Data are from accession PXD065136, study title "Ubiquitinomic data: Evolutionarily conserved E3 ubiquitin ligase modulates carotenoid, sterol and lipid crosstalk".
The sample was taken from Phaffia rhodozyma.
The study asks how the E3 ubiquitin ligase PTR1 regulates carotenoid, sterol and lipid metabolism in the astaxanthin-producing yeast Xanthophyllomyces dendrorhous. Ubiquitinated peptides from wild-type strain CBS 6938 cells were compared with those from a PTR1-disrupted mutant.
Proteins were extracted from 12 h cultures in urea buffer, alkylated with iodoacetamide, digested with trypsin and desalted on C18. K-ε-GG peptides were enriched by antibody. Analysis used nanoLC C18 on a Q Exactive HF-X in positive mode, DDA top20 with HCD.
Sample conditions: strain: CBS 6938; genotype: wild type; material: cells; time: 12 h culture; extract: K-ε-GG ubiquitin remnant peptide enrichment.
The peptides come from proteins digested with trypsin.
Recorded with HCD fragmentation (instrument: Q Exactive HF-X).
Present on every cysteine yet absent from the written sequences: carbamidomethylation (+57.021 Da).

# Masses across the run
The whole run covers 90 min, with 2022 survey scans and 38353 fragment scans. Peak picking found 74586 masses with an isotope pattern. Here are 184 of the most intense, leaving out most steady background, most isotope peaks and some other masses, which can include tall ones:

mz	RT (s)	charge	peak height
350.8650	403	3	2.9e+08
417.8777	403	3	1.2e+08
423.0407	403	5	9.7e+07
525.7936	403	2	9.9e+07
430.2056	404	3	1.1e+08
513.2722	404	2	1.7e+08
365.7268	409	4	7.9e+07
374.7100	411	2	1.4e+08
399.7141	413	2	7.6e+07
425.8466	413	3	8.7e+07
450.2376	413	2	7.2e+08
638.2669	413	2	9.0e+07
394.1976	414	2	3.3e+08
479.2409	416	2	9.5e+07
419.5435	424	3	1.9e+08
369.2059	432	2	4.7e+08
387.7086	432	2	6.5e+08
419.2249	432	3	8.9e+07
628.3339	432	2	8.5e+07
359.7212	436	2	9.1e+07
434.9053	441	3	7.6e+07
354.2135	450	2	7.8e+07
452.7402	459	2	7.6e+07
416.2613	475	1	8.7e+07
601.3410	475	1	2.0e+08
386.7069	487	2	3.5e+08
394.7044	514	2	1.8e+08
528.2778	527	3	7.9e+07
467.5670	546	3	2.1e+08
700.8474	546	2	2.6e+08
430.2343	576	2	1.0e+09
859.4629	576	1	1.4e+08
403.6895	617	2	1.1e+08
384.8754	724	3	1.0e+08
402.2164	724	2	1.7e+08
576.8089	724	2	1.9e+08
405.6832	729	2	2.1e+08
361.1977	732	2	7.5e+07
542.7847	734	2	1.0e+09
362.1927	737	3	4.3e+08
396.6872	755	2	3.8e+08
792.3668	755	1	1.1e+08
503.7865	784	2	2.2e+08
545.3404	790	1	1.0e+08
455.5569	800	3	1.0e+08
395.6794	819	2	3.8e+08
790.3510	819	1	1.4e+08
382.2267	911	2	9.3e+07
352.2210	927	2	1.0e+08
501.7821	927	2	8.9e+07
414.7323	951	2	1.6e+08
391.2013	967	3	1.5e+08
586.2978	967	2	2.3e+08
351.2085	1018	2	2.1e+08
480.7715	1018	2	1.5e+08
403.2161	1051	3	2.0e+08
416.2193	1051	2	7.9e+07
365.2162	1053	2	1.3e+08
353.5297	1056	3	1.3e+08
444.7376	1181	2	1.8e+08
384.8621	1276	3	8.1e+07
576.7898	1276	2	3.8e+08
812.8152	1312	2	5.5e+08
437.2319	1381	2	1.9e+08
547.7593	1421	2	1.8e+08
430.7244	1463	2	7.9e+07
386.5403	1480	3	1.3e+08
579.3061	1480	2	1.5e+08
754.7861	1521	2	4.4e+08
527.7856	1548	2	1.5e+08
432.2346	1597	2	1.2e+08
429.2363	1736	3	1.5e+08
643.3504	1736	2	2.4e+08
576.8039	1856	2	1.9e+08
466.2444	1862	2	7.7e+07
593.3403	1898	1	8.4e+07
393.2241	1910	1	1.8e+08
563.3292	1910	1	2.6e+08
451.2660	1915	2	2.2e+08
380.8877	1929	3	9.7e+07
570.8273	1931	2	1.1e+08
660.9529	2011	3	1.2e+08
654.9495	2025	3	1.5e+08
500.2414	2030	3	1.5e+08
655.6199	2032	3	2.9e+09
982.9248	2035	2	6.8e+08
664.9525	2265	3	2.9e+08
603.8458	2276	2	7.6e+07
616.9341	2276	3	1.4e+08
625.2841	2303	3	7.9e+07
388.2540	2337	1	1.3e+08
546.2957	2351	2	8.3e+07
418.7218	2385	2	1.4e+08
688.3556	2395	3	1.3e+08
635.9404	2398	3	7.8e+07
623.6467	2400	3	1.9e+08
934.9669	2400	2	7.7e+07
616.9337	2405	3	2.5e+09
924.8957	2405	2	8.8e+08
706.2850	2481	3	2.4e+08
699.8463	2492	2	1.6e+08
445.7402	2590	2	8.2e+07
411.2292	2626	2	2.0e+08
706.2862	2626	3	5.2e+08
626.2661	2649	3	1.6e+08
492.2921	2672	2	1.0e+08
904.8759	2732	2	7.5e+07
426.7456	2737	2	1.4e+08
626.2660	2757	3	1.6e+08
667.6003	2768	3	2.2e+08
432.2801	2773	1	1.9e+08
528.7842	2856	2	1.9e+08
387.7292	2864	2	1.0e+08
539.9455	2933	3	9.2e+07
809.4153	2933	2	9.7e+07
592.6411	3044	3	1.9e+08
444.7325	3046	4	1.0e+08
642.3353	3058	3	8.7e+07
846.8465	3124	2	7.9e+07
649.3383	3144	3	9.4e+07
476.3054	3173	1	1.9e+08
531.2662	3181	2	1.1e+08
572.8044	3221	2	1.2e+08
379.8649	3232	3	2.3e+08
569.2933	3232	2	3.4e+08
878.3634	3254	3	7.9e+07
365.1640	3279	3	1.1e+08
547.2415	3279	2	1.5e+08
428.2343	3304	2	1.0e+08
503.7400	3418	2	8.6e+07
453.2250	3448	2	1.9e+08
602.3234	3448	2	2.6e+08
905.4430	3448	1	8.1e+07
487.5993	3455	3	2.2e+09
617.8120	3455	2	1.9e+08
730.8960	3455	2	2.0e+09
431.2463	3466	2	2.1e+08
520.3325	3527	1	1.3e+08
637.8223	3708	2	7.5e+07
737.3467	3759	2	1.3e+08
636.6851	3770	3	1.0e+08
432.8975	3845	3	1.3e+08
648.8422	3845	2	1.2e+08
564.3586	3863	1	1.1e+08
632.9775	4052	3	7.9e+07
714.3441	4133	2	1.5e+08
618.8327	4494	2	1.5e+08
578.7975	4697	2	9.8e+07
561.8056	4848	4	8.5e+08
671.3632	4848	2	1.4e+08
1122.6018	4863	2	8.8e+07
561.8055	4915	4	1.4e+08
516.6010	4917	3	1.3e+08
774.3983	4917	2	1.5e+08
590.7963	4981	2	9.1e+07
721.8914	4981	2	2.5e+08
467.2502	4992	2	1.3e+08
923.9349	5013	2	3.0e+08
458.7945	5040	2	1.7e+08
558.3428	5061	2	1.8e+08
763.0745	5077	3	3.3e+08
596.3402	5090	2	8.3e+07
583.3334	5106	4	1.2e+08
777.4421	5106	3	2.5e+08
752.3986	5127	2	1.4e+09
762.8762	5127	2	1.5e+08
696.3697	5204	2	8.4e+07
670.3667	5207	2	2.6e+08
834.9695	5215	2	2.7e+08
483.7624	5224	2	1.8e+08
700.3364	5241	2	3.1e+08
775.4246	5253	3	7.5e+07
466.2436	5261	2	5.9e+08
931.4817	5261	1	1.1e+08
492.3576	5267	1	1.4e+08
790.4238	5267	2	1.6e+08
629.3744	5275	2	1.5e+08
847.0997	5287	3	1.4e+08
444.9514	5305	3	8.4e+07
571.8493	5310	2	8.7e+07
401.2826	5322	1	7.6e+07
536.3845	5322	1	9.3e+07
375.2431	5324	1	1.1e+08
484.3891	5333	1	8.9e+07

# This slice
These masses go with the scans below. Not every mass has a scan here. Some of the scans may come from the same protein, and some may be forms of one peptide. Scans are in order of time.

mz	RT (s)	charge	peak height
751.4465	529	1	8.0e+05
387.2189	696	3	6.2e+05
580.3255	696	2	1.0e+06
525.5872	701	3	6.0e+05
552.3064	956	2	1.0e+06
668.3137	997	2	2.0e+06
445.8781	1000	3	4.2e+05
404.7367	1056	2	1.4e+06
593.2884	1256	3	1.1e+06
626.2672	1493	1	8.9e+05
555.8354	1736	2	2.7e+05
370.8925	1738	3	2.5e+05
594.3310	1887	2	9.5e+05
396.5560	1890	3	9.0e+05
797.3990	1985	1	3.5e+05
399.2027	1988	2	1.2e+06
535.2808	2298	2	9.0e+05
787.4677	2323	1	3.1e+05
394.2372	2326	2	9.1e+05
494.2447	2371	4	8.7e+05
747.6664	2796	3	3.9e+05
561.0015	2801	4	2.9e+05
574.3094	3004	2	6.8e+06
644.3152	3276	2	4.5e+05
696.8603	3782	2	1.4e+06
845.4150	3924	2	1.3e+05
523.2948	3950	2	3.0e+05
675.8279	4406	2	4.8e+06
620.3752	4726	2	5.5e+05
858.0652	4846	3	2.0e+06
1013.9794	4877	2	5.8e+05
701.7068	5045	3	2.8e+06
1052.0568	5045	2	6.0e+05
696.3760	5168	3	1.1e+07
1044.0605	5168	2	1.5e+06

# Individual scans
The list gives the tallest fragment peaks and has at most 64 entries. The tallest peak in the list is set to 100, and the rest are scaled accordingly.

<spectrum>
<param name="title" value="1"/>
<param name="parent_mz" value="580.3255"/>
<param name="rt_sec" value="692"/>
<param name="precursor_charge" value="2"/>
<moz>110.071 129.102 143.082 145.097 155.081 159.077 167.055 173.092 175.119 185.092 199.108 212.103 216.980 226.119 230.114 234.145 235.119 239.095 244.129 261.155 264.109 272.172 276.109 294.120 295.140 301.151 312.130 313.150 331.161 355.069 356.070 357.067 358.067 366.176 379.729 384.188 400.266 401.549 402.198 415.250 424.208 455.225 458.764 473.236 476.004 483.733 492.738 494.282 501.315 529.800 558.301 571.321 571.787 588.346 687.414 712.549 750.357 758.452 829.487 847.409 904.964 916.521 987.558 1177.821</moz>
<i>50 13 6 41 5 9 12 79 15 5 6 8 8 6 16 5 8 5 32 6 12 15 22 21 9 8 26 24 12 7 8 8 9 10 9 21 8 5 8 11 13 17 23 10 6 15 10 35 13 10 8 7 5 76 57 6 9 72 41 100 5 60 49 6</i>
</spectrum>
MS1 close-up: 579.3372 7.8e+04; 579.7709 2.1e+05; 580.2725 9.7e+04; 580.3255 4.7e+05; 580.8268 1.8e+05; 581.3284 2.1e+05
Fragment assignments: 143.082 internal AA | 145.097 a2 | 155.081 b2-H2O | 159.077 internal AS | 173.092 b2 | 175.119 y1 | 212.103 internal AAS-H2O | 226.119 b3-H2O | 230.114 internal AAS | 244.129 b3 | 272.172 y2 | 301.151 internal AASA | 313.150 b4-H2O | 331.161 b4 | 379.729 y7++ | 384.188 b5-H2O | 400.266 y3 | 402.198 b5 | 415.250 y8++ | 455.225 b6-H2O | 458.764 y9++ | 473.236 b6 | 494.282 y10++ | 501.315 y4 | 529.800 y11++ | 571.321 parent-H2O++ | 588.346 y5 | 687.414 y6 | 758.452 y7 | 829.487 y8 | 916.521 y9 | 987.558 y10
Proposed peptide: TAASAAVSTKPR
Certainty: very strong
Protein: Phosphotransferase (A0A0F7SGR4, Phaffia rhodozyma)

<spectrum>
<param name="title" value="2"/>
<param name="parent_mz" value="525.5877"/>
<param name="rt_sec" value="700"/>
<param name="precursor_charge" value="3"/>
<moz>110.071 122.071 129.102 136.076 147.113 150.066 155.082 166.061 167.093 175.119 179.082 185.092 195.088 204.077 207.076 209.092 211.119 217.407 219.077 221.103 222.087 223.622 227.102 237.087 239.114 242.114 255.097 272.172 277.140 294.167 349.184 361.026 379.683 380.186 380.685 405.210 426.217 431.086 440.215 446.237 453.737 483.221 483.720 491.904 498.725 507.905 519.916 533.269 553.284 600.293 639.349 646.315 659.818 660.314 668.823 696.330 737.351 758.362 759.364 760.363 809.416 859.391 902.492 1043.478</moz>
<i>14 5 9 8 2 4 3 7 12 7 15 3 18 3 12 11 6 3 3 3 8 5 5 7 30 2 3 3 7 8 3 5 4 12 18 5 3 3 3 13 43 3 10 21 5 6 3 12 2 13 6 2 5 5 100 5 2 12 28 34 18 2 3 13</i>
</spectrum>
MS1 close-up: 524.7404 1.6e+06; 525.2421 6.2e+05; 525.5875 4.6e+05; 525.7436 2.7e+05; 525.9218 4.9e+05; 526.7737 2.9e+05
Fragment assignments: 110.071 immonium H | 136.076 immonium Y | 175.119 y1 | 211.119 a2 | 221.103 b2-H2O | 223.622 y4++ | 239.114 b2 | 349.184 y3 | 440.215 b7++ | 446.237 y4 | 491.904 y12+++ | 519.916 parent-NH3+++ | 533.269 y5 | 600.293 y10++ | 659.818 y11-H2O++ | 660.314 y11-NH3++ | 668.823 y11++ | 696.330 y6 | 737.351 y12++ | 859.391 y7 | 1043.478 y9
Proposed peptide: THHRPSYYSPSSR
Certainty: very strong
Protein: isoleucine--tRNA ligase (A0A0F7SEW6, Phaffia rhodozyma)

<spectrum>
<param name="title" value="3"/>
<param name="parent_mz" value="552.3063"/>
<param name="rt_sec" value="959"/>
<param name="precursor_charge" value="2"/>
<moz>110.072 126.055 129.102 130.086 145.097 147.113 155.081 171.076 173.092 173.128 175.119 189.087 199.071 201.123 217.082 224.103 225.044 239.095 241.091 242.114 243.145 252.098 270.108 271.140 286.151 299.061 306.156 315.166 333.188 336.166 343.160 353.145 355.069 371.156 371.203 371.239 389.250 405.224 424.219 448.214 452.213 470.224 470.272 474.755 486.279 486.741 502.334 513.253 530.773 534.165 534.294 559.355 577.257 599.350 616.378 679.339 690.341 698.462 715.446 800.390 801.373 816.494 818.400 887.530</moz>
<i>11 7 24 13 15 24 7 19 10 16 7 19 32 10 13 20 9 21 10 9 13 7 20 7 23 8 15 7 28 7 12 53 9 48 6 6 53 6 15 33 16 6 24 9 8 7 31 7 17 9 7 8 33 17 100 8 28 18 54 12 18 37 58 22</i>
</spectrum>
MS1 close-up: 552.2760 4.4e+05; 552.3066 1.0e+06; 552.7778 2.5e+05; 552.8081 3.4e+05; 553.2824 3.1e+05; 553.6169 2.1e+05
Fragment assignments: 129.102 y1-H2O | 130.086 y1-NH3 | 147.113 y1 | 189.087 a2 | 199.071 b2-H2O | 217.082 b2 | 270.108 b3-H2O | 315.166 internal TVN | 371.156 b4-H2O | 371.239 y2-H2O | 389.250 y2 | 470.224 b5-H2O | 470.272 internal NLK[GG] | 502.334 y3 | 599.350 y4-NH3 | 616.378 y4 | 715.446 y5 | 816.494 y6 | 887.530 y7
Proposed peptide: ESATVNLK[GG]K
Certainty: very strong
Protein: Protein phosphatase 2A regulatory subunit A and related proteins (A0A0F7SH63, Phaffia rhodozyma)

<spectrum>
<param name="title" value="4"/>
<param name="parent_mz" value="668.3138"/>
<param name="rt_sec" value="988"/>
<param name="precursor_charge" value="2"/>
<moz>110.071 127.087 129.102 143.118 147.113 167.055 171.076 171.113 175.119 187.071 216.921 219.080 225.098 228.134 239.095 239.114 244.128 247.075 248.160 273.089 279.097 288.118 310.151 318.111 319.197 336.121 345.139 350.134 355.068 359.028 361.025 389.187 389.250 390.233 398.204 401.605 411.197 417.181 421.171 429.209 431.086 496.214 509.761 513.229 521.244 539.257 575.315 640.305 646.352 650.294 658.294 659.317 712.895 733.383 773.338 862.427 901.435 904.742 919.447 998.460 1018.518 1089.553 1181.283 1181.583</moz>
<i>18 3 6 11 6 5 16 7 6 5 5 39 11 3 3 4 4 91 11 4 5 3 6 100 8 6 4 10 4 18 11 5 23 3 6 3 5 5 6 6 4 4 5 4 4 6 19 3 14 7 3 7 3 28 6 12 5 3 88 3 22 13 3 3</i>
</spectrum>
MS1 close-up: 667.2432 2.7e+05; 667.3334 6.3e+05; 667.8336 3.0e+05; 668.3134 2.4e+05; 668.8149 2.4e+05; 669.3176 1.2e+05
Fragment assignments: 129.102 y1-H2O | 143.118 internal AV-CO | 147.113 y1 | 171.113 internal AV | 187.071 internal GE | 219.080 a2 | 228.134 internal AVG | 247.075 b2 | 288.118 internal ESA | 318.111 b3 | 345.139 internal GESA | 389.187 a4 | 389.250 y2 | 411.197 internal GEK[GG]-H2O | 417.181 b4 | 429.209 internal GEK[GG] | 509.761 y9++ | 575.315 y4 | 646.352 y5 | 733.383 y6 | 862.427 y7 | 901.435 y8-H2O | 919.447 y8 | 1018.518 y9 | 1089.553 y10
Proposed peptide: DMAVGESAGEK[GG]K
Certainty: very strong
Protein: Astaxanthin synthase (crtS, Q3HR17, Phaffia rhodozyma)

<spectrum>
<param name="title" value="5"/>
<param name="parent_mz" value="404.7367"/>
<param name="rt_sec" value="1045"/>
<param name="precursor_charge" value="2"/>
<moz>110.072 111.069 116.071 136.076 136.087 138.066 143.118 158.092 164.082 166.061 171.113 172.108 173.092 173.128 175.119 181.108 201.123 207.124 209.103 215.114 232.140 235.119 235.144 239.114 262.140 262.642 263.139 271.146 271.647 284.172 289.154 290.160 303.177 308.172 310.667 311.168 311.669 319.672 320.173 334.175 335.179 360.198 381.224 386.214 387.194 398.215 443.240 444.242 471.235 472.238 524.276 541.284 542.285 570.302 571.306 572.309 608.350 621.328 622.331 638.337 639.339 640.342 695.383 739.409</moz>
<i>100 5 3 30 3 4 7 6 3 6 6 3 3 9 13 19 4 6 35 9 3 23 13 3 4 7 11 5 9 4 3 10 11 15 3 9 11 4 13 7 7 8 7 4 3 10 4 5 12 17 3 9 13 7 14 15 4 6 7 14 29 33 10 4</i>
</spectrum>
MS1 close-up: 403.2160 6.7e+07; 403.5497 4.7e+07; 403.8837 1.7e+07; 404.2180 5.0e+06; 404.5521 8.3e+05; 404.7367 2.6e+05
Fragment assignments: 110.072 immonium H | 173.128 a2 | 201.123 b2 | 284.172 y2 | 381.224 y3 | 608.350 y5 | 695.383 y6
Proposed peptide: LSINPHK
Certainty: strong
Protein: Phosphotransferase (A0A0F7SGR4, Phaffia rhodozyma)
Probably co-isolated: HAVYVPHTAGR [z=3] - 175.119 y1 | 209.103 b2 | 232.140 y2 | 303.177 y3 | 308.172 b3 | 471.235 b4 | 541.284 y5 | 570.302 b5 | 638.337 y6

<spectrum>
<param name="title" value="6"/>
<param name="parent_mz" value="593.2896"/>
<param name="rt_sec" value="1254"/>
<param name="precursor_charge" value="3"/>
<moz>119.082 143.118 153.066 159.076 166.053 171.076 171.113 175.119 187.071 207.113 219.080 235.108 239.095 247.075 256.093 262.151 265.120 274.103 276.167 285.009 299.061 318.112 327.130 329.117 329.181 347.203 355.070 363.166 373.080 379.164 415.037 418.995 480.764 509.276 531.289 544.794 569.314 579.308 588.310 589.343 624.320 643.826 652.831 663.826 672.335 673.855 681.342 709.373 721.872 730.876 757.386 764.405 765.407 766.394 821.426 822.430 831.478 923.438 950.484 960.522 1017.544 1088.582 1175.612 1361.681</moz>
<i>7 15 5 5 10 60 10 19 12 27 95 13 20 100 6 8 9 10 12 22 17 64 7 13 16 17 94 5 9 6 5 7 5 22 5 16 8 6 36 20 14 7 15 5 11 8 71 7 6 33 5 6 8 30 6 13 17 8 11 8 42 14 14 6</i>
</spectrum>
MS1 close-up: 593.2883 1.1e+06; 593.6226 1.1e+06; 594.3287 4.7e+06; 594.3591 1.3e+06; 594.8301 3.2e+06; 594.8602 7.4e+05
Fragment assignments: nothing assigned
Proposed peptide: not identified

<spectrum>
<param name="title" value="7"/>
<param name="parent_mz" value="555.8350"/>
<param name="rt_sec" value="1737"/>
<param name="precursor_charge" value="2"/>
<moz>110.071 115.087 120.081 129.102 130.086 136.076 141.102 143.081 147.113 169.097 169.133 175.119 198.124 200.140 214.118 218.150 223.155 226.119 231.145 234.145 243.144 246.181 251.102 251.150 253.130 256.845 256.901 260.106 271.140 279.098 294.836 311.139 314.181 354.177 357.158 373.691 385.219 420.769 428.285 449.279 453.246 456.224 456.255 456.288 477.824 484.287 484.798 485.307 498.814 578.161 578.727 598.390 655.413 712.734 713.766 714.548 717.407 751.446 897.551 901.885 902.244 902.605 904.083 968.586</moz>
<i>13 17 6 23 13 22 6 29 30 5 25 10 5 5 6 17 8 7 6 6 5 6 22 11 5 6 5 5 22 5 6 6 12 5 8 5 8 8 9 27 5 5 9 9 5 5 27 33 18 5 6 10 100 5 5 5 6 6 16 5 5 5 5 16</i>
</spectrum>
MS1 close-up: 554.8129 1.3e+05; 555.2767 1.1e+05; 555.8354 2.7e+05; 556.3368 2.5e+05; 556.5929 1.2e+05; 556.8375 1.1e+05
Fragment assignments: 115.087 a2 | 129.102 y1-H2O | 130.086 y1-NH3 | 143.081 b2 | 147.113 y1 | 200.140 y2-H2O | 214.118 b3 | 218.150 y2 | 314.181 internal AK[GG] | 385.219 internal AAK[GG] | 428.285 y4 | 449.279 y8++ | 456.255 b4 | 484.287 internal AK[GG]GL | 484.798 y9++ | 485.307 y5 | 598.390 y6 | 655.413 y7 | 897.551 y8 | 968.586 y9
Proposed peptide: AAAK[GG]GLGPLAK
Certainty: very strong
Protein: Protein phosphatase 2A regulatory subunit A and related proteins (A0A0F7SH63, Phaffia rhodozyma)

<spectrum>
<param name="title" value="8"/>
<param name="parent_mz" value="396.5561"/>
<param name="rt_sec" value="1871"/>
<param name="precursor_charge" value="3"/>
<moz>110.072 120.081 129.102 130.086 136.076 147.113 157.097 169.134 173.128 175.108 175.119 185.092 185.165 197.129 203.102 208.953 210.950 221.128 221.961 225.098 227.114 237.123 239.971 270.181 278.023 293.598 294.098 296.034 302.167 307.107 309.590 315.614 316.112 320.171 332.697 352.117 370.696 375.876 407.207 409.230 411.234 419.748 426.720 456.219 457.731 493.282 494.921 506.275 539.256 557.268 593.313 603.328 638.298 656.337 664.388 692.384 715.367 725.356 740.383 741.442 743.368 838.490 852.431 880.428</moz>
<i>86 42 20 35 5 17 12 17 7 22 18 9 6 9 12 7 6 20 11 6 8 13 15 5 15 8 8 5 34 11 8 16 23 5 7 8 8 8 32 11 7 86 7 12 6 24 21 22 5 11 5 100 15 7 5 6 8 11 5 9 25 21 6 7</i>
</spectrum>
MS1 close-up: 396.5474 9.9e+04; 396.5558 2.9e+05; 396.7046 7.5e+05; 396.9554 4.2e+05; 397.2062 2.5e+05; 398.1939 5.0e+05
Fragment assignments: 120.081 immonium F | 129.102 y1-H2O | 130.086 y1-NH3 | 147.113 y1 | 175.108 a2 | 185.092 b2-H2O | 203.102 b2 | 411.234 y7-NH3++ | 419.748 y7++ | 493.282 y8++ | 557.268 b5-H2O | 593.313 internal PQRPN | 692.384 internal PQRPNV | 741.442 y6 | 838.490 y7
Proposed peptide: TTFPQRPNVK
Certainty: strong
Protein: isoleucine--tRNA ligase (A0A0F7SEW6, Phaffia rhodozyma)

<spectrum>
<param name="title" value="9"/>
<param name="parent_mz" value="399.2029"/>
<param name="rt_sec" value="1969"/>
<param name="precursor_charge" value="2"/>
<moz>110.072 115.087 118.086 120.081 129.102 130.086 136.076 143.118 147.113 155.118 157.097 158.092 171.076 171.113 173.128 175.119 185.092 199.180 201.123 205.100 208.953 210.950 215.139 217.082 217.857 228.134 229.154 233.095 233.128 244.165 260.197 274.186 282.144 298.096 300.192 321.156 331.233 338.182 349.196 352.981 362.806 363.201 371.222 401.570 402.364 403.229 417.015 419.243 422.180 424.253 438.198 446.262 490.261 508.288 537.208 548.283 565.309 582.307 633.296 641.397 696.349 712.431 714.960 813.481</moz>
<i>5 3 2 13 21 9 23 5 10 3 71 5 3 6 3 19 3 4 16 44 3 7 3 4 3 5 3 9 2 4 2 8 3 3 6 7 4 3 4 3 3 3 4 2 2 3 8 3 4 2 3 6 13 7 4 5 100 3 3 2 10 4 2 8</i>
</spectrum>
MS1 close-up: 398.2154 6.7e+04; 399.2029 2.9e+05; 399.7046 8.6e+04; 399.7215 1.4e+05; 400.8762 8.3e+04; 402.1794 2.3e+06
Fragment assignments: 136.076 immonium Y | 143.118 internal GL-CO | 158.092 y1-NH3 | 171.113 internal GL | 175.119 y1 | 205.100 a2 | 228.134 internal GGL | 233.095 b2 | 321.156 y2-NH3 | 338.182 y2 | 508.288 y4 | 548.283 y5-NH3 | 565.309 y5 | 696.349 y6
Proposed peptide: TMGGLYR
Certainty: strong
Protein: isoleucine--tRNA ligase (A0A0F7SEW6, Phaffia rhodozyma)

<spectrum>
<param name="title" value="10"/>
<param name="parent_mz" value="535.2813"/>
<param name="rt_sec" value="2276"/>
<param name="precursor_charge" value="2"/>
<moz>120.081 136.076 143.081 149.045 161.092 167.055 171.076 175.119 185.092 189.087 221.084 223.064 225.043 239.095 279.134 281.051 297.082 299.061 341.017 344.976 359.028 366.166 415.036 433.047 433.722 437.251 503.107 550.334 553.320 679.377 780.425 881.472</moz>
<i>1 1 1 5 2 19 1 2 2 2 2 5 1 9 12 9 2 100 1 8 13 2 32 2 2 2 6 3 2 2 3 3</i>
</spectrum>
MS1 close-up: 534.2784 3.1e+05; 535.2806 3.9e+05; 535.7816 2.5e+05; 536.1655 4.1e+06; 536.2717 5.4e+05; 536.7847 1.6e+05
Fragment assignments: 136.076 immonium Y | 161.092 a2 | 171.076 b2-H2O | 175.119 y1 | 189.087 b2 | 437.251 y3 | 550.334 y4 | 679.377 y5 | 780.425 y6 | 881.472 y7
Proposed peptide: TSTTELYVR
Certainty: strong
Protein: isoleucine--tRNA ligase (A0A0F7SEW6, Phaffia rhodozyma)

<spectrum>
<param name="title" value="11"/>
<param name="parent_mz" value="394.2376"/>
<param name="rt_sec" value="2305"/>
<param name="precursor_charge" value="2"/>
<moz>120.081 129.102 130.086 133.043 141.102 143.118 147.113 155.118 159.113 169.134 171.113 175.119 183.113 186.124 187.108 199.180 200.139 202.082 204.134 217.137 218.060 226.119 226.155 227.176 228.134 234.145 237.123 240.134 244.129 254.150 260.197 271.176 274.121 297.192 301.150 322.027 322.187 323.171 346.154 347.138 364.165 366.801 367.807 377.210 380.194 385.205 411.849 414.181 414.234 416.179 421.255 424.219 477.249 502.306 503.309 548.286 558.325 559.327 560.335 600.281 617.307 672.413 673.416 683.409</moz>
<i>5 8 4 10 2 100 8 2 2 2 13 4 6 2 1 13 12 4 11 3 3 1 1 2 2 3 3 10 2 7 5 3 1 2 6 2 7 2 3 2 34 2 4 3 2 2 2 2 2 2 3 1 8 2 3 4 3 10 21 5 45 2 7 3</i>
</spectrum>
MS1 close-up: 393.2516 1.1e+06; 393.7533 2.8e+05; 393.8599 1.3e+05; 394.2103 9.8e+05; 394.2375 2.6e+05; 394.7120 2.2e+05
Fragment assignments: 129.102 y1-H2O | 130.086 y1-NH3 | 147.113 y1 | 200.139 a2 | 228.134 b2 | 260.197 y2 | 560.335 y5
Proposed peptide: NLSNVLK
Certainty: strong
Protein: Putative translation initiation inhibitor UK114/IBM1 (A0A0F7SKI1, Phaffia rhodozyma)

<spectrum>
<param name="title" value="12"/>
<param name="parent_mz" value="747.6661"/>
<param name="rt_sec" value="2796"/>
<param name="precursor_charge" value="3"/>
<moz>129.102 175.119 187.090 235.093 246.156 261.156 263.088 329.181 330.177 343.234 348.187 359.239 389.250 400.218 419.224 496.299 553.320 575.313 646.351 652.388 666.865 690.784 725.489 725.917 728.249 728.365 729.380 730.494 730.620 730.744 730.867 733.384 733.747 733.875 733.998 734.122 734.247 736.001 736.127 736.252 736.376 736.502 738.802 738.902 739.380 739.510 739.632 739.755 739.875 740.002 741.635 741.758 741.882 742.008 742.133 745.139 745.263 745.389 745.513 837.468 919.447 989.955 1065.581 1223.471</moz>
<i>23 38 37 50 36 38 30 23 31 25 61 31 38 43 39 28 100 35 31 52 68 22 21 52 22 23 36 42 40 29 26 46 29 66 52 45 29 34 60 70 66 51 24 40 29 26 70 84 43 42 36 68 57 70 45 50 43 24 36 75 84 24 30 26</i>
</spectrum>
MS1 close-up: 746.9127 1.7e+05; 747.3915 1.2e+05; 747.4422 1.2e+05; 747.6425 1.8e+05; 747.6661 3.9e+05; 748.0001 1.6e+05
Against scan 4, the neutral mass is about 905.36 Da heavier. Shared peaks include scan 4's y2, y4, y5, y6 and y8. Shifted by that mass: that scan's b3 to 1223.471 (b11 here).
Fragment assignments: 129.102 y1-H2O | 235.093 a2 | 263.088 b2 | 389.250 y2 | 575.313 y4 | 646.351 y5 | 733.384 y6 | 919.447 y8 | 989.955 y18++ | 1223.471 b11
Proposed peptide: MMEDAAEKDMAVGESAGEK[GG]K
Certainty: strong
Protein: Astaxanthin synthase (crtS, Q3HR17, Phaffia rhodozyma)

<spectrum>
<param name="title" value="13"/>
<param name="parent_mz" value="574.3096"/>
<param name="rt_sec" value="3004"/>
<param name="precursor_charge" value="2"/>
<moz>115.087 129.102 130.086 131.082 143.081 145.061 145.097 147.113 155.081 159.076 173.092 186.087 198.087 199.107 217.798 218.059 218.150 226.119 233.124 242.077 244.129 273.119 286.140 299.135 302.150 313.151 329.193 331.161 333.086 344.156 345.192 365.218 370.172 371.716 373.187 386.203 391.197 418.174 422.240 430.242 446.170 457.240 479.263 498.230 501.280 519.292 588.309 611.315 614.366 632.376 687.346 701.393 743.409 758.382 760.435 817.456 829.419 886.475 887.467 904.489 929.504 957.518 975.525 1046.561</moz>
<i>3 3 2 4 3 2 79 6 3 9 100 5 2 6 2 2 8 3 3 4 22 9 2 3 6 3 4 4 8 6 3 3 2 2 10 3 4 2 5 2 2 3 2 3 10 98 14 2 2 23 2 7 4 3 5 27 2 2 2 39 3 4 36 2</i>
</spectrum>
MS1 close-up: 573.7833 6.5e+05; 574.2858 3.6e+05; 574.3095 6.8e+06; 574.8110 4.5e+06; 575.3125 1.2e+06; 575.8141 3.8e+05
Fragment assignments: 115.087 internal AA-CO | 129.102 y1-H2O | 130.086 y1-NH3 | 131.082 internal AS-CO | 143.081 internal AA | 145.061 internal SG | 145.097 a2 | 147.113 y1 | 155.081 b2-H2O | 159.076 internal AS | 173.092 b2 | 186.087 internal GQ | 218.150 y2 | 226.119 b3-H2O | 244.129 b3 | 273.119 internal SGQ | 302.150 internal PGF | 313.151 b4-H2O | 331.161 b4 | 344.156 internal ASGQ | 365.218 y3 | 370.172 b5-H2O | 373.187 internal PGFA | 386.203 internal SGQL | 422.240 y4 | 479.263 y10-H2O++ | 498.230 b6-H2O | 519.292 y5 | 611.315 b7-H2O | 632.376 y6 | 743.409 y7-NH3 | 760.435 y7 | 817.456 y8 | 886.475 y9-H2O | 887.467 y9-NH3 | 904.489 y9 | 957.518 y10-H2O | 975.525 y10 | 1046.561 y11
Proposed peptide: TAASGQLPGFAK
Certainty: very strong
Protein: Protein phosphatase 2A regulatory subunit A and related proteins (A0A0F7SH63, Phaffia rhodozyma)
Probably co-isolated: GCDLLSATPGR [z=2] - 218.059 b2 | 329.193 y3 | 333.086 b3 | 430.242 y4 | 446.170 b4 | 501.280 y5 | 588.309 y6 | 701.393 y7 | 929.504 y9

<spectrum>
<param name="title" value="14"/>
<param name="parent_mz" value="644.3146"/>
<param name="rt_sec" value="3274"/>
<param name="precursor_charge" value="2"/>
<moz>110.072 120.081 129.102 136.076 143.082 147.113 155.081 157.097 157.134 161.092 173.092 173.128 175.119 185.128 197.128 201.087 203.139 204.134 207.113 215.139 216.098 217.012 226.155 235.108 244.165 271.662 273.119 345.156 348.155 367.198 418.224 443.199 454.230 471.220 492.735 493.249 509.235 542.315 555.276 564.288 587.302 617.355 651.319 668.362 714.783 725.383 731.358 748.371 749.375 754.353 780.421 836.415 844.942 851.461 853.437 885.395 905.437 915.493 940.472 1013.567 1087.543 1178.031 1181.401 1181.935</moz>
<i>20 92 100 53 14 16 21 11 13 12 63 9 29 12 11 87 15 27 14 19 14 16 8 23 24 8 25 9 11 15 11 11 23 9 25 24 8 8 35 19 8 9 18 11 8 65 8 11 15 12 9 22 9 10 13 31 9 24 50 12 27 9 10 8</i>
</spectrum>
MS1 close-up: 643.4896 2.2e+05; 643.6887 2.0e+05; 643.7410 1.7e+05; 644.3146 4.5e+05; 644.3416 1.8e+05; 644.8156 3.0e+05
Fragment assignments: 120.081 immonium F | 129.102 y1-H2O | 136.076 immonium Y | 147.113 y1 | 173.092 a2 | 197.128 internal LT-H2O | 201.087 b2 | 204.134 y2 | 207.113 internal FS-CO | 215.139 internal LT | 216.098 internal SQ | 235.108 internal FS | 273.119 internal SQG | 348.155 b3 | 367.198 y3 | 454.230 y4 | 555.276 y5 | 668.362 y6 | 725.383 y7 | 836.415 y8-NH3 | 853.437 y8 | 940.472 y9 | 1087.543 y10
Proposed peptide: AEFSQGLTSYGK
Certainty: very strong
Protein: Phosphotransferase (A0A0F7SGR4, Phaffia rhodozyma)

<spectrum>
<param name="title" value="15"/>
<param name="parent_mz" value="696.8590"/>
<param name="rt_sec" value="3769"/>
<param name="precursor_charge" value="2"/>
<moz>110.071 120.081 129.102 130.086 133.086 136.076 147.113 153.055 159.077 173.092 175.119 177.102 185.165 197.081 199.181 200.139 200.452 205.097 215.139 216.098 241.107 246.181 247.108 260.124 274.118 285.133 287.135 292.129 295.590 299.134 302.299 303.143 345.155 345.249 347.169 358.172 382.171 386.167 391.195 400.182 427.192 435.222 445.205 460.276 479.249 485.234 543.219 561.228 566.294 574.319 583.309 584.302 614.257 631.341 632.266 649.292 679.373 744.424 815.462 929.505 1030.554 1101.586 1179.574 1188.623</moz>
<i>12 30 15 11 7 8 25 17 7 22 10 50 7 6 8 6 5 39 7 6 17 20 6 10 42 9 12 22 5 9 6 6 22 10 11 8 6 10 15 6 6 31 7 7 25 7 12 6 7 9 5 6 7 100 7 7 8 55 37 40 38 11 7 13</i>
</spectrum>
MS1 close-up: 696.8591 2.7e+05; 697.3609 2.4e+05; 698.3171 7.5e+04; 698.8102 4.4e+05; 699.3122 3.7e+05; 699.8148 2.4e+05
Fragment assignments: 120.081 immonium F | 129.102 y1-H2O | 130.086 y1-NH3 | 147.113 y1 | 159.077 internal SA | 173.092 internal AT | 177.102 a2 | 205.097 b2 | 216.098 internal TN | 246.181 y2 | 260.124 internal SAT | 274.118 b3-H2O | 287.135 internal ATN | 292.129 b3 | 345.155 b4-H2O | 345.249 y3 | 358.172 internal ATNA | 386.167 internal GNDV | 400.182 internal IGND | 460.276 y4 | 561.228 b6-NH3 | 574.319 y5 | 631.341 y6 | 632.266 b7-NH3 | 649.292 b7 | 744.424 y7 | 815.462 y8 | 929.505 y9 | 1030.554 y10 | 1101.586 y11 | 1188.623 y12
Proposed peptide: GFSATNAIGNDVVK
Certainty: very strong
Protein: Phosphotransferase (A0A0F7SGR4, Phaffia rhodozyma)

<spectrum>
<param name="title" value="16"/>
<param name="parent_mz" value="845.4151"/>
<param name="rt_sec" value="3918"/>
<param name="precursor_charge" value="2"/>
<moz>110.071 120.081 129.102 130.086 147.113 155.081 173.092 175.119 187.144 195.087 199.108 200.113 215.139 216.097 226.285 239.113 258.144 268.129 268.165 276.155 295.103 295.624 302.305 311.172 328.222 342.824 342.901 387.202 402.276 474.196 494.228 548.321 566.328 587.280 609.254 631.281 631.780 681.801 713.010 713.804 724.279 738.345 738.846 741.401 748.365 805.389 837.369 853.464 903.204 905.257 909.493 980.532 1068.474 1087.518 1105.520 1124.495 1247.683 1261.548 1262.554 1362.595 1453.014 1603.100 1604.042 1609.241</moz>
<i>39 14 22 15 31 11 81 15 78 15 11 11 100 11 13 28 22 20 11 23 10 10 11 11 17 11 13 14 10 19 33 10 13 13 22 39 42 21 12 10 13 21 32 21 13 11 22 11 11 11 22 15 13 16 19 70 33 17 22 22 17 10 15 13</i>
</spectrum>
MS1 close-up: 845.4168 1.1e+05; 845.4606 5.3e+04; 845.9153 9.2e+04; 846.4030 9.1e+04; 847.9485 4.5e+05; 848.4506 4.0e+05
Fragment assignments: 110.071 immonium H | 129.102 y1-H2O | 130.086 y1-NH3 | 147.113 y1 | 187.144 a2 | 195.087 internal HG | 215.139 b2 | 239.113 internal TH | 258.144 y2-H2O | 276.155 y2 | 328.222 b3 | 494.228 y4 | 548.321 b5-H2O | 566.328 b5 | 609.254 y5 | 631.281 y11++ | 631.780 y11++ 13C | 681.801 y12++ | 724.279 y6 | 738.345 y13++ | 738.846 y13++ 13C | 837.369 y7 | 853.464 b8 | 1124.495 y10 | 1261.548 y11 | 1262.554 y11 13C | 1362.595 y12
Proposed peptide: TIITHGMVLDDSMEK
Certainty: very strong
Protein: isoleucine--tRNA ligase (A0A0F7SEW6, Phaffia rhodozyma)

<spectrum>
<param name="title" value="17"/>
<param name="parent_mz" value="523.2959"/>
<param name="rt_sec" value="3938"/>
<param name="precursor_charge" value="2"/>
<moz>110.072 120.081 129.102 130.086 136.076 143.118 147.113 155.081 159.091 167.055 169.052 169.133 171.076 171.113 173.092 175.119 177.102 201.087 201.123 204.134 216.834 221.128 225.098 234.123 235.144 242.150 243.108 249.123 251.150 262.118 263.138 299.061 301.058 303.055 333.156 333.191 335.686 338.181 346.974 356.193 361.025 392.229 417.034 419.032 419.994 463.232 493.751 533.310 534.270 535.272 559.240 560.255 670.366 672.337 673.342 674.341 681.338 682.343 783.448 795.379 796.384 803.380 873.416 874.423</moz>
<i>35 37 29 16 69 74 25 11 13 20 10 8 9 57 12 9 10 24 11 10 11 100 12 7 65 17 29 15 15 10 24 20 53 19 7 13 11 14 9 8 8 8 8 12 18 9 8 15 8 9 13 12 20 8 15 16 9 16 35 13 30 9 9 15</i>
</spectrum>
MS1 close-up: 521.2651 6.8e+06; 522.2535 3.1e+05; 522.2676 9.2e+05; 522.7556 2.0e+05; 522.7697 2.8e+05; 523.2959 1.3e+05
Fragment assignments: 110.072 immonium H | 129.102 y1-H2O | 130.086 y1-NH3 | 136.076 immonium Y | 147.113 y1 | 159.091 immonium W | 235.144 a2 | 263.138 b2 | 333.191 y2 | 335.686 y5++ | 338.181 internal LHS | 392.229 y6++ | 533.310 y4 | 670.366 y5 | 783.448 y6
Proposed peptide: YVLHSLWK
Certainty: very strong
Protein: isoleucine--tRNA ligase (A0A0F7SEW6, Phaffia rhodozyma)
Probably co-isolated: TFNFACVGK [z=2] - 204.134 y2 | 249.123 b2 | 463.232 y4 | 534.270 y5 | 681.338 y6 | 795.379 y7

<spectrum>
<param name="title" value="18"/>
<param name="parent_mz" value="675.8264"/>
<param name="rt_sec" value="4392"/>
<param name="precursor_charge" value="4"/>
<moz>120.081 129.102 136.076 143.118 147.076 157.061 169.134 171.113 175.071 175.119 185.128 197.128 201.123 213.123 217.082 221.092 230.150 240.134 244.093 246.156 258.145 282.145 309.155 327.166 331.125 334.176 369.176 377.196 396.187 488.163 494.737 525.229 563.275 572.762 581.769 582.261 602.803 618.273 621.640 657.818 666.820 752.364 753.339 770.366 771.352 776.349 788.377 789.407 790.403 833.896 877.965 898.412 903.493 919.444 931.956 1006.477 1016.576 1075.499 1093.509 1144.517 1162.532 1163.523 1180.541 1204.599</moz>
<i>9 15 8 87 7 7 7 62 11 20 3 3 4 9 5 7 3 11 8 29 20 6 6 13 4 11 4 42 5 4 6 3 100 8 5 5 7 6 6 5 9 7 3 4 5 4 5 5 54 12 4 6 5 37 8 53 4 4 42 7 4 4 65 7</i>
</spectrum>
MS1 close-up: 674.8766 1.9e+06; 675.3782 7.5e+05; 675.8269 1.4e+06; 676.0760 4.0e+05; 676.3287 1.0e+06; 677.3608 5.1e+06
Fragment assignments: 120.081 immonium F | 129.102 y1-H2O | 136.076 immonium Y | 602.803 y10++ | 621.640 y16+++ | 752.364 y13++ | 833.896 y14++ | 931.956 y16++ | 1204.599 y10
Proposed peptide: TSACSLFAPVYNNAPEASKEEMRK
Certainty: weak
Protein: Protein phosphatase 2A regulatory subunit A and related proteins (A0A0F7SH63, Phaffia rhodozyma), if the peptide is right
Probably co-isolated: GLSSSENIWMAR [z=2] - 171.113 b2 | 175.119 y1 | 246.156 y2 | 258.145 b3 | 377.196 y3 | 563.275 y4 | 788.377 b8 | 790.403 y6 | 919.444 y7 | 1006.477 y8 | 1093.509 y9 | 1180.541 y10

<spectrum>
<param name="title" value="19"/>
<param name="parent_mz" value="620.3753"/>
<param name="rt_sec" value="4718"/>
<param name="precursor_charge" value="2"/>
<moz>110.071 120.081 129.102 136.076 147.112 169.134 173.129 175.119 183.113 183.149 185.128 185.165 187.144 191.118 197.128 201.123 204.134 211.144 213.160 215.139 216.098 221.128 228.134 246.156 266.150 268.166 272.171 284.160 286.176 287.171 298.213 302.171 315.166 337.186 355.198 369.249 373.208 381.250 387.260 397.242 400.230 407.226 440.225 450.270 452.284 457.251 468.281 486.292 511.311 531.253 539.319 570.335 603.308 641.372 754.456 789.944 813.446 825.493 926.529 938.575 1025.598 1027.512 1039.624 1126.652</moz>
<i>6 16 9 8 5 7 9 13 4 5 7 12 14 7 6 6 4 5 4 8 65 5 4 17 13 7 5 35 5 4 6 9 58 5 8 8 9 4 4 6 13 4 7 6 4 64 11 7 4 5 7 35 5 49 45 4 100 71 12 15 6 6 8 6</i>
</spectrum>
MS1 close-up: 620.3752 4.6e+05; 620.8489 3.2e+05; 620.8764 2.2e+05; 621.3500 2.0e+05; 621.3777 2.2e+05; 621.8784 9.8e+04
Fragment assignments: 173.129 a2 | 175.119 y1 | 183.113 b2-H2O | 185.128 internal IA | 187.144 internal TI-CO | 197.128 internal TI-H2O | 201.123 b2 | 215.139 internal TI | 268.166 internal LGP | 284.160 b3-H2O | 286.176 internal TIA | 298.213 internal IAL | 302.171 b3 | 369.249 internal IALA | 373.208 internal STIA | 397.242 b4-H2O | 400.230 y3 | 440.225 y4-NH3 | 457.251 y4 | 468.281 b5-H2O | 486.292 b5 | 511.311 y10-H2O++ | 570.335 y5 | 641.372 y6 | 754.456 y7 | 825.493 y8 | 938.575 y9 | 1039.624 y10 | 1126.652 y11
Proposed peptide: LSTIALALGPQR
Certainty: very strong
Protein: Protein phosphatase 2A regulatory subunit A and related proteins (A0A0F7SH63, Phaffia rhodozyma)
Probably co-isolated: TNVIPIIEDAR [z=2] - 216.098 b2 | 246.156 y2 | 315.166 b3 | 603.308 y5 | 813.446 y7 | 926.529 y8 | 1025.598 y9

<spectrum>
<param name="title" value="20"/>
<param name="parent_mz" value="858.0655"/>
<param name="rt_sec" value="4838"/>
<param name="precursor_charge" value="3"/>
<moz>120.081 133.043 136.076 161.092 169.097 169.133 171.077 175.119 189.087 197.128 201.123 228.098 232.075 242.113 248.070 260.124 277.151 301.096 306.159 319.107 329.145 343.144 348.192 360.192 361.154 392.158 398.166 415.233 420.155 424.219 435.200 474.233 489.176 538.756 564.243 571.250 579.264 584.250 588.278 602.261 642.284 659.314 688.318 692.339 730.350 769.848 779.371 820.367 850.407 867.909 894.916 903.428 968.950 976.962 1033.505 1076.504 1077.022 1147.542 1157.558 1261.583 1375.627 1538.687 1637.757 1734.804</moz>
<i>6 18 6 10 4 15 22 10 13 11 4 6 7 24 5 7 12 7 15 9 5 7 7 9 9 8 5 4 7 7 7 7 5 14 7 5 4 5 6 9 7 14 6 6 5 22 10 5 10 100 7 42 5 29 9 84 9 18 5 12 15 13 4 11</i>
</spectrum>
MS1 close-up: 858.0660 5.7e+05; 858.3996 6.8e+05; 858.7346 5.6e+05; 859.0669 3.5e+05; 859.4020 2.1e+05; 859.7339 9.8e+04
Fragment assignments: 120.081 immonium F | 133.043 immonium C(cam) | 136.076 immonium Y | 161.092 a2 | 169.097 internal AP | 169.133 internal PV-CO | 171.077 b2-H2O | 175.119 y1 | 189.087 b2 | 197.128 internal PV | 201.123 internal SL | 232.075 internal AC | 242.113 b3-H2O | 248.070 internal CS | 260.124 b3 | 301.096 internal SAC-H2O | 306.159 y2 | 319.107 internal SAC | 343.144 internal CSL-H2O | 348.192 internal SLF | 360.192 internal PVY | 361.154 internal CSL | 392.158 a4 | 415.233 internal FAPV | 420.155 b4 | 435.200 y3 | 474.233 internal PVYN | 489.176 b5-H2O | 538.756 y9++ | 564.243 y4 | 588.278 internal PVYNN | 602.261 b6-H2O | 659.314 internal PVYNNA | 688.318 y12++ | 692.339 y5 | 769.848 y13++ | 779.371 y6 | 820.367 b8-H2O | 850.407 y7 | 867.909 y15++ | 894.916 y16-NH3++ | 903.428 y16++ | 976.962 y17++ | 1033.505 y18++ | 1076.504 y9 | 1077.022 y19++ | 1147.542 y10 | 1261.583 y11 | 1375.627 y12 | 1538.687 y13 | 1637.757 y14 | 1734.804 y15
Proposed peptide: TSACSLFAPVYNNAPEASKEEMR
Certainty: very strong
Protein: Protein phosphatase 2A regulatory subunit A and related proteins (A0A0F7SH63, Phaffia rhodozyma)

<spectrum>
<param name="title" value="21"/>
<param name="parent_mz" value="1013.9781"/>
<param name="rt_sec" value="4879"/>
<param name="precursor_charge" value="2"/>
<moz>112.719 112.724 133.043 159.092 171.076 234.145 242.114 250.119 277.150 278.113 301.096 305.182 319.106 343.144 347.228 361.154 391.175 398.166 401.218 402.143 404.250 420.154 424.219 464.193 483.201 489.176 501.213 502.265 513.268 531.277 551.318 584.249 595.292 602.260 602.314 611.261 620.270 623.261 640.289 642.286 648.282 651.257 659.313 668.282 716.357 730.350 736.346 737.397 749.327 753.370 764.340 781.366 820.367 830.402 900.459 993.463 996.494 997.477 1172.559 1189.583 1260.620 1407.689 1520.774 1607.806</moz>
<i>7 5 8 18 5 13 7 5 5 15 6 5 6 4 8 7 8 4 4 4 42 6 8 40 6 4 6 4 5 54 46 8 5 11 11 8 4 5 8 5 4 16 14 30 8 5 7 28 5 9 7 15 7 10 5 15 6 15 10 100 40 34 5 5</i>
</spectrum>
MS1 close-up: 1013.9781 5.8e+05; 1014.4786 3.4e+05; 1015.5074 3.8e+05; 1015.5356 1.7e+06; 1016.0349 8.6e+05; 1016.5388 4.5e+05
Compared with scan 20, this peptide measures about 545.23 Da lighter. The peaks in common include scan 20's b4. Shifted by that mass: that scan's y6 to 234.145 (y2 here), y7 to 305.182 (y3 here), y9 to 531.277 (y5 here), y10 to 602.314 (y6 here), y11 to 716.357 (y7 here).
Fragment assignments: 133.043 immonium C(cam) | 171.076 b2-H2O | 234.145 y2 | 242.114 b3-H2O | 250.119 internal YN-CO | 278.113 internal YN | 301.096 internal SAC-H2O | 305.182 y3 | 319.106 internal SAC | 343.144 internal CSL-H2O | 361.154 internal CSL | 402.143 b4-H2O | 420.154 b4 | 489.176 b5-H2O | 513.268 y5-H2O | 531.277 y5 | 595.292 y11++ | 602.260 b6-H2O | 602.314 y6 | 620.270 b6 | 659.313 internal PVYNNA | 716.357 y7 | 749.327 b7-H2O | 820.367 b8-H2O | 830.402 y8 | 993.463 y9 | 1172.559 y11-NH3 | 1189.583 y11 | 1260.620 y12 | 1407.689 y13 | 1520.774 y14 | 1607.806 y15
Proposed peptide: TSACSLFAPVYNNAPEASK
Certainty: very strong
Protein: Protein phosphatase 2A regulatory subunit A and related proteins (A0A0F7SH63, Phaffia rhodozyma)

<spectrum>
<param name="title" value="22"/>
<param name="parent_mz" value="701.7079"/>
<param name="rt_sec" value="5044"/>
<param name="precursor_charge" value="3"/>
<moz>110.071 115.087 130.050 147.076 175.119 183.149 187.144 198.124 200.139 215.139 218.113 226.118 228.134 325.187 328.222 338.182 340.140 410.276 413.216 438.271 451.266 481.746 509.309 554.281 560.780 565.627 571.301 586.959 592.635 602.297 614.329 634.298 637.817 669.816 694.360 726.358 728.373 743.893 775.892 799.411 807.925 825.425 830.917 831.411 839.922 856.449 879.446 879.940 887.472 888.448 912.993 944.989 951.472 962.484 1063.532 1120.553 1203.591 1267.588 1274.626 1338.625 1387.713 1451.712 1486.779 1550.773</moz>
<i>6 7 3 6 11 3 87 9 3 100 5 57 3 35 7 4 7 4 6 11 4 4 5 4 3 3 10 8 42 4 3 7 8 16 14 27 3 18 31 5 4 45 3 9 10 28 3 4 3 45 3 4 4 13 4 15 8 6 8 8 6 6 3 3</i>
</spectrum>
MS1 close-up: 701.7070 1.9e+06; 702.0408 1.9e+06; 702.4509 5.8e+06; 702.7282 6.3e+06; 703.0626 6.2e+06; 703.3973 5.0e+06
Fragment assignments: 110.071 immonium H | 175.119 y1 | 187.144 a2 | 198.124 internal PQ-CO | 200.139 internal QV-CO | 215.139 b2 | 226.118 internal PQ | 228.134 internal QV | 325.187 internal PQV | 328.222 b3 | 338.182 y2 | 413.216 y6++ | 438.271 internal IPQV | 451.266 y3 | 481.746 y7++ | 509.309 internal PQVLA | 560.780 y9++ | 592.635 y15+++ | 602.297 y10-CH4SO++ | 614.329 y4 | 634.298 y10++ | 637.817 y11-CH4SO++ | 669.816 y11++ | 694.360 y12-CH4SO++ | 726.358 y12++ | 728.373 y5 | 743.893 y13-CH4SO++ | 775.892 y13++ | 807.925 y14-CH4SO++ | 825.425 y6 | 830.917 y14-H2O++ | 831.411 y14-NH3++ | 839.922 y14++ | 856.449 y15-CH4SO++ | 879.446 y15-H2O++ | 879.940 y15-NH3++ | 888.448 y15++ | 912.993 y16-CH4SO++ | 944.989 y16++ | 962.484 y7 | 1063.532 y8 | 1120.553 y9 | 1203.591 y10-CH4SO | 1267.588 y10 | 1274.626 y11-CH4SO | 1338.625 y11 | 1387.713 y12-CH4SO | 1451.712 y12 | 1486.779 y13-CH4SO | 1550.773 y13
Proposed peptide: TIIPQVLAM[Oxidation]GTHPNYLYR
Certainty: very strong
Protein: Protein phosphatase 2A regulatory subunit A and related proteins (A0A0F7SH63, Phaffia rhodozyma)

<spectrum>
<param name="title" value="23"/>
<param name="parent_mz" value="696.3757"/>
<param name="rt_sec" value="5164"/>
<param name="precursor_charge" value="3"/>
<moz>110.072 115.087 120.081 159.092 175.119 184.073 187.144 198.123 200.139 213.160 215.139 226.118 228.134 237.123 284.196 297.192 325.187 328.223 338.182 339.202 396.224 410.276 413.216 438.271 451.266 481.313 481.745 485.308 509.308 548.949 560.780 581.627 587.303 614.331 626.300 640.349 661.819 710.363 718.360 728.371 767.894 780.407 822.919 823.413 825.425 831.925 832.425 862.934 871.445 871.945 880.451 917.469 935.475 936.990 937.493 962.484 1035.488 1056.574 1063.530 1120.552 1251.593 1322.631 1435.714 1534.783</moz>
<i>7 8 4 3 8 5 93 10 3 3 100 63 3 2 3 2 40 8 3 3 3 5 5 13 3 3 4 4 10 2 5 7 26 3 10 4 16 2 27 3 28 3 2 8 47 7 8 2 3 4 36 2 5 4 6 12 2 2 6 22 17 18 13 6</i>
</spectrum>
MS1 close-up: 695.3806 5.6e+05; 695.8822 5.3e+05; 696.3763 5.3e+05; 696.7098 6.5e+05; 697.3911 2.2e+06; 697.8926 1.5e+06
Compared with scan 22, this peptide measures about 16.00 Da lighter. The peaks in common include that scan's y5, y6, y6++, y7, y7++, y8, y9 and y9++. Shifted by that mass, divided by the ion's charge: that scan's y10 to 1251.593, y10++ to 626.300, y11 to 1322.631, y11++ to 661.819, y12 to 1435.714.
Fragment assignments: 110.072 immonium H | 175.119 y1 | 187.144 a2 | 198.123 internal PQ-CO | 200.139 internal QV-CO | 213.160 internal VL | 215.139 b2 | 226.118 internal PQ | 228.134 internal QV | 284.196 internal VLA | 325.187 internal PQV | 328.223 b3 | 338.182 y2 | 339.202 internal IPQ | 413.216 y6++ | 438.271 internal IPQV | 451.266 y3 | 481.745 y7++ | 509.308 internal PQVLA | 560.780 y9++ | 587.303 y15+++ | 614.331 y4 | 626.300 y10++ | 640.349 internal PQVLAM | 661.819 y11++ | 718.360 y12++ | 728.371 y5 | 767.894 y13++ | 822.919 y14-H2O++ | 823.413 y14-NH3++ | 825.425 y6 | 831.925 y14++ | 832.425 y14++ 13C | 871.445 y15-H2O++ | 871.945 y15-NH3++ | 880.451 y15++ | 936.990 y16++ | 937.493 y16++ 13C | 962.484 y7 | 1063.530 y8 | 1120.552 y9 | 1251.593 y10 | 1322.631 y11 | 1435.714 y12 | 1534.783 y13
Proposed peptide: TIIPQVLAMGTHPNYLYR
Certainty: very strong
Protein: Protein phosphatase 2A regulatory subunit A and related proteins (A0A0F7SH63, Phaffia rhodozyma)

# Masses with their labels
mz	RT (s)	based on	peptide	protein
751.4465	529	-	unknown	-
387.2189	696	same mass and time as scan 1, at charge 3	TAASAAVSTKPR	Phosphotransferase (A0A0F7SGR4)
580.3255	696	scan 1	TAASAAVSTKPR	Phosphotransferase (A0A0F7SGR4)
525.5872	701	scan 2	THHRPSYYSPSSR	isoleucine--tRNA ligase (A0A0F7SEW6)
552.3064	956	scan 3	ESATVNLK[GG]K	Protein phosphatase 2A regulatory subunit A and related proteins (A0A0F7SH63)
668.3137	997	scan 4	DMAVGESAGEK[GG]K	crtS
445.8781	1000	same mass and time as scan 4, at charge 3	DMAVGESAGEK[GG]K	crtS
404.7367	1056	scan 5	LSINPHK	Phosphotransferase (A0A0F7SGR4)
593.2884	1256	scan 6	unknown	-
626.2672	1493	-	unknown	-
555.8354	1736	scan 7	AAAK[GG]GLGPLAK	Protein phosphatase 2A regulatory subunit A and related proteins (A0A0F7SH63)
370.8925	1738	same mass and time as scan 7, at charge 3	AAAK[GG]GLGPLAK	Protein phosphatase 2A regulatory subunit A and related proteins (A0A0F7SH63)
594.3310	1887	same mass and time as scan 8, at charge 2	TTFPQRPNVK	isoleucine--tRNA ligase (A0A0F7SEW6)
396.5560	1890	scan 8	TTFPQRPNVK	isoleucine--tRNA ligase (A0A0F7SEW6)
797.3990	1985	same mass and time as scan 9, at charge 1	TMGGLYR	isoleucine--tRNA ligase (A0A0F7SEW6)
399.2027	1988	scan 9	TMGGLYR	isoleucine--tRNA ligase (A0A0F7SEW6)
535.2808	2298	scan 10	TSTTELYVR	isoleucine--tRNA ligase (A0A0F7SEW6)
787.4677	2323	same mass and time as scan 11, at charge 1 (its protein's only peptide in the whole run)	NLSNVLK	Putative translation initiation inhibitor UK114/IBM1 (A0A0F7SKI1) (rests on one peptide)
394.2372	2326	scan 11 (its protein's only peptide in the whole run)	NLSNVLK	Putative translation initiation inhibitor UK114/IBM1 (A0A0F7SKI1) (rests on one peptide)
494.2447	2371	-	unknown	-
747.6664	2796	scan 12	MMEDAAEKDMAVGESAGEK[GG]K	crtS
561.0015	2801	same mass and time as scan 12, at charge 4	MMEDAAEKDMAVGESAGEK[GG]K	crtS
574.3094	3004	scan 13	TAASGQLPGFAK	Protein phosphatase 2A regulatory subunit A and related proteins (A0A0F7SH63)
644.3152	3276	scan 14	AEFSQGLTSYGK	Phosphotransferase (A0A0F7SGR4)
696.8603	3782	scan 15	GFSATNAIGNDVVK	Phosphotransferase (A0A0F7SGR4)
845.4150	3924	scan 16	TIITHGMVLDDSMEK	isoleucine--tRNA ligase (A0A0F7SEW6)
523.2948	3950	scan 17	YVLHSLWK	isoleucine--tRNA ligase (A0A0F7SEW6)
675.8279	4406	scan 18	TSACSLFAPVYNNAPEASKEEMRK (uncertain)	Protein phosphatase 2A regulatory subunit A and related proteins (A0A0F7SH63), if the peptide is right
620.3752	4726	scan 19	LSTIALALGPQR	Protein phosphatase 2A regulatory subunit A and related proteins (A0A0F7SH63)
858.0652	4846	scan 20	TSACSLFAPVYNNAPEASKEEMR	Protein phosphatase 2A regulatory subunit A and related proteins (A0A0F7SH63)
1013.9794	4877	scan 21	TSACSLFAPVYNNAPEASK	Protein phosphatase 2A regulatory subunit A and related proteins (A0A0F7SH63)
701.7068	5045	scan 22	TIIPQVLAM[Oxidation]GTHPNYLYR	Protein phosphatase 2A regulatory subunit A and related proteins (A0A0F7SH63)
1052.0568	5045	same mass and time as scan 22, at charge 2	TIIPQVLAM[Oxidation]GTHPNYLYR	Protein phosphatase 2A regulatory subunit A and related proteins (A0A0F7SH63)
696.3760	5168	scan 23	TIIPQVLAMGTHPNYLYR	Protein phosphatase 2A regulatory subunit A and related proteins (A0A0F7SH63)
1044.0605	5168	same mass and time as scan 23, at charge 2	TIIPQVLAMGTHPNYLYR	Protein phosphatase 2A regulatory subunit A and related proteins (A0A0F7SH63)

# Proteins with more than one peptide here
- Scans 1, 5, 14 and 15: 4 peptides of Phosphotransferase (A0A0F7SGR4, Phaffia rhodozyma). These scans cover residues 4-15, 43-54, 170-183 and 287-293 of its 500 residues.
- Scans 2, 8, 9, 10, 16 and 17: 6 peptides of isoleucine--tRNA ligase (A0A0F7SEW6, Phaffia rhodozyma). These scans cover residues 82-91, 101-107, 250-262, 733-747, 846-853 and 1055-1063 of its 1089 residues.
- Scans 3, 7, 13, 19, 20, 21, 22 and 23: 7 peptides of Protein phosphatase 2A regulatory subunit A and related proteins (A0A0F7SH63, Phaffia rhodozyma). These scans cover residues 29-40, 139-161, 178-188, 296-307, 452-460 and 473-490 of its 592 residues. Scan 18 may belong here too.
- Scans 4 and 12: 2 peptides of Astaxanthin synthase (crtS, Q3HR17, Phaffia rhodozyma). These scans cover residues 163-182 of its 557 residues.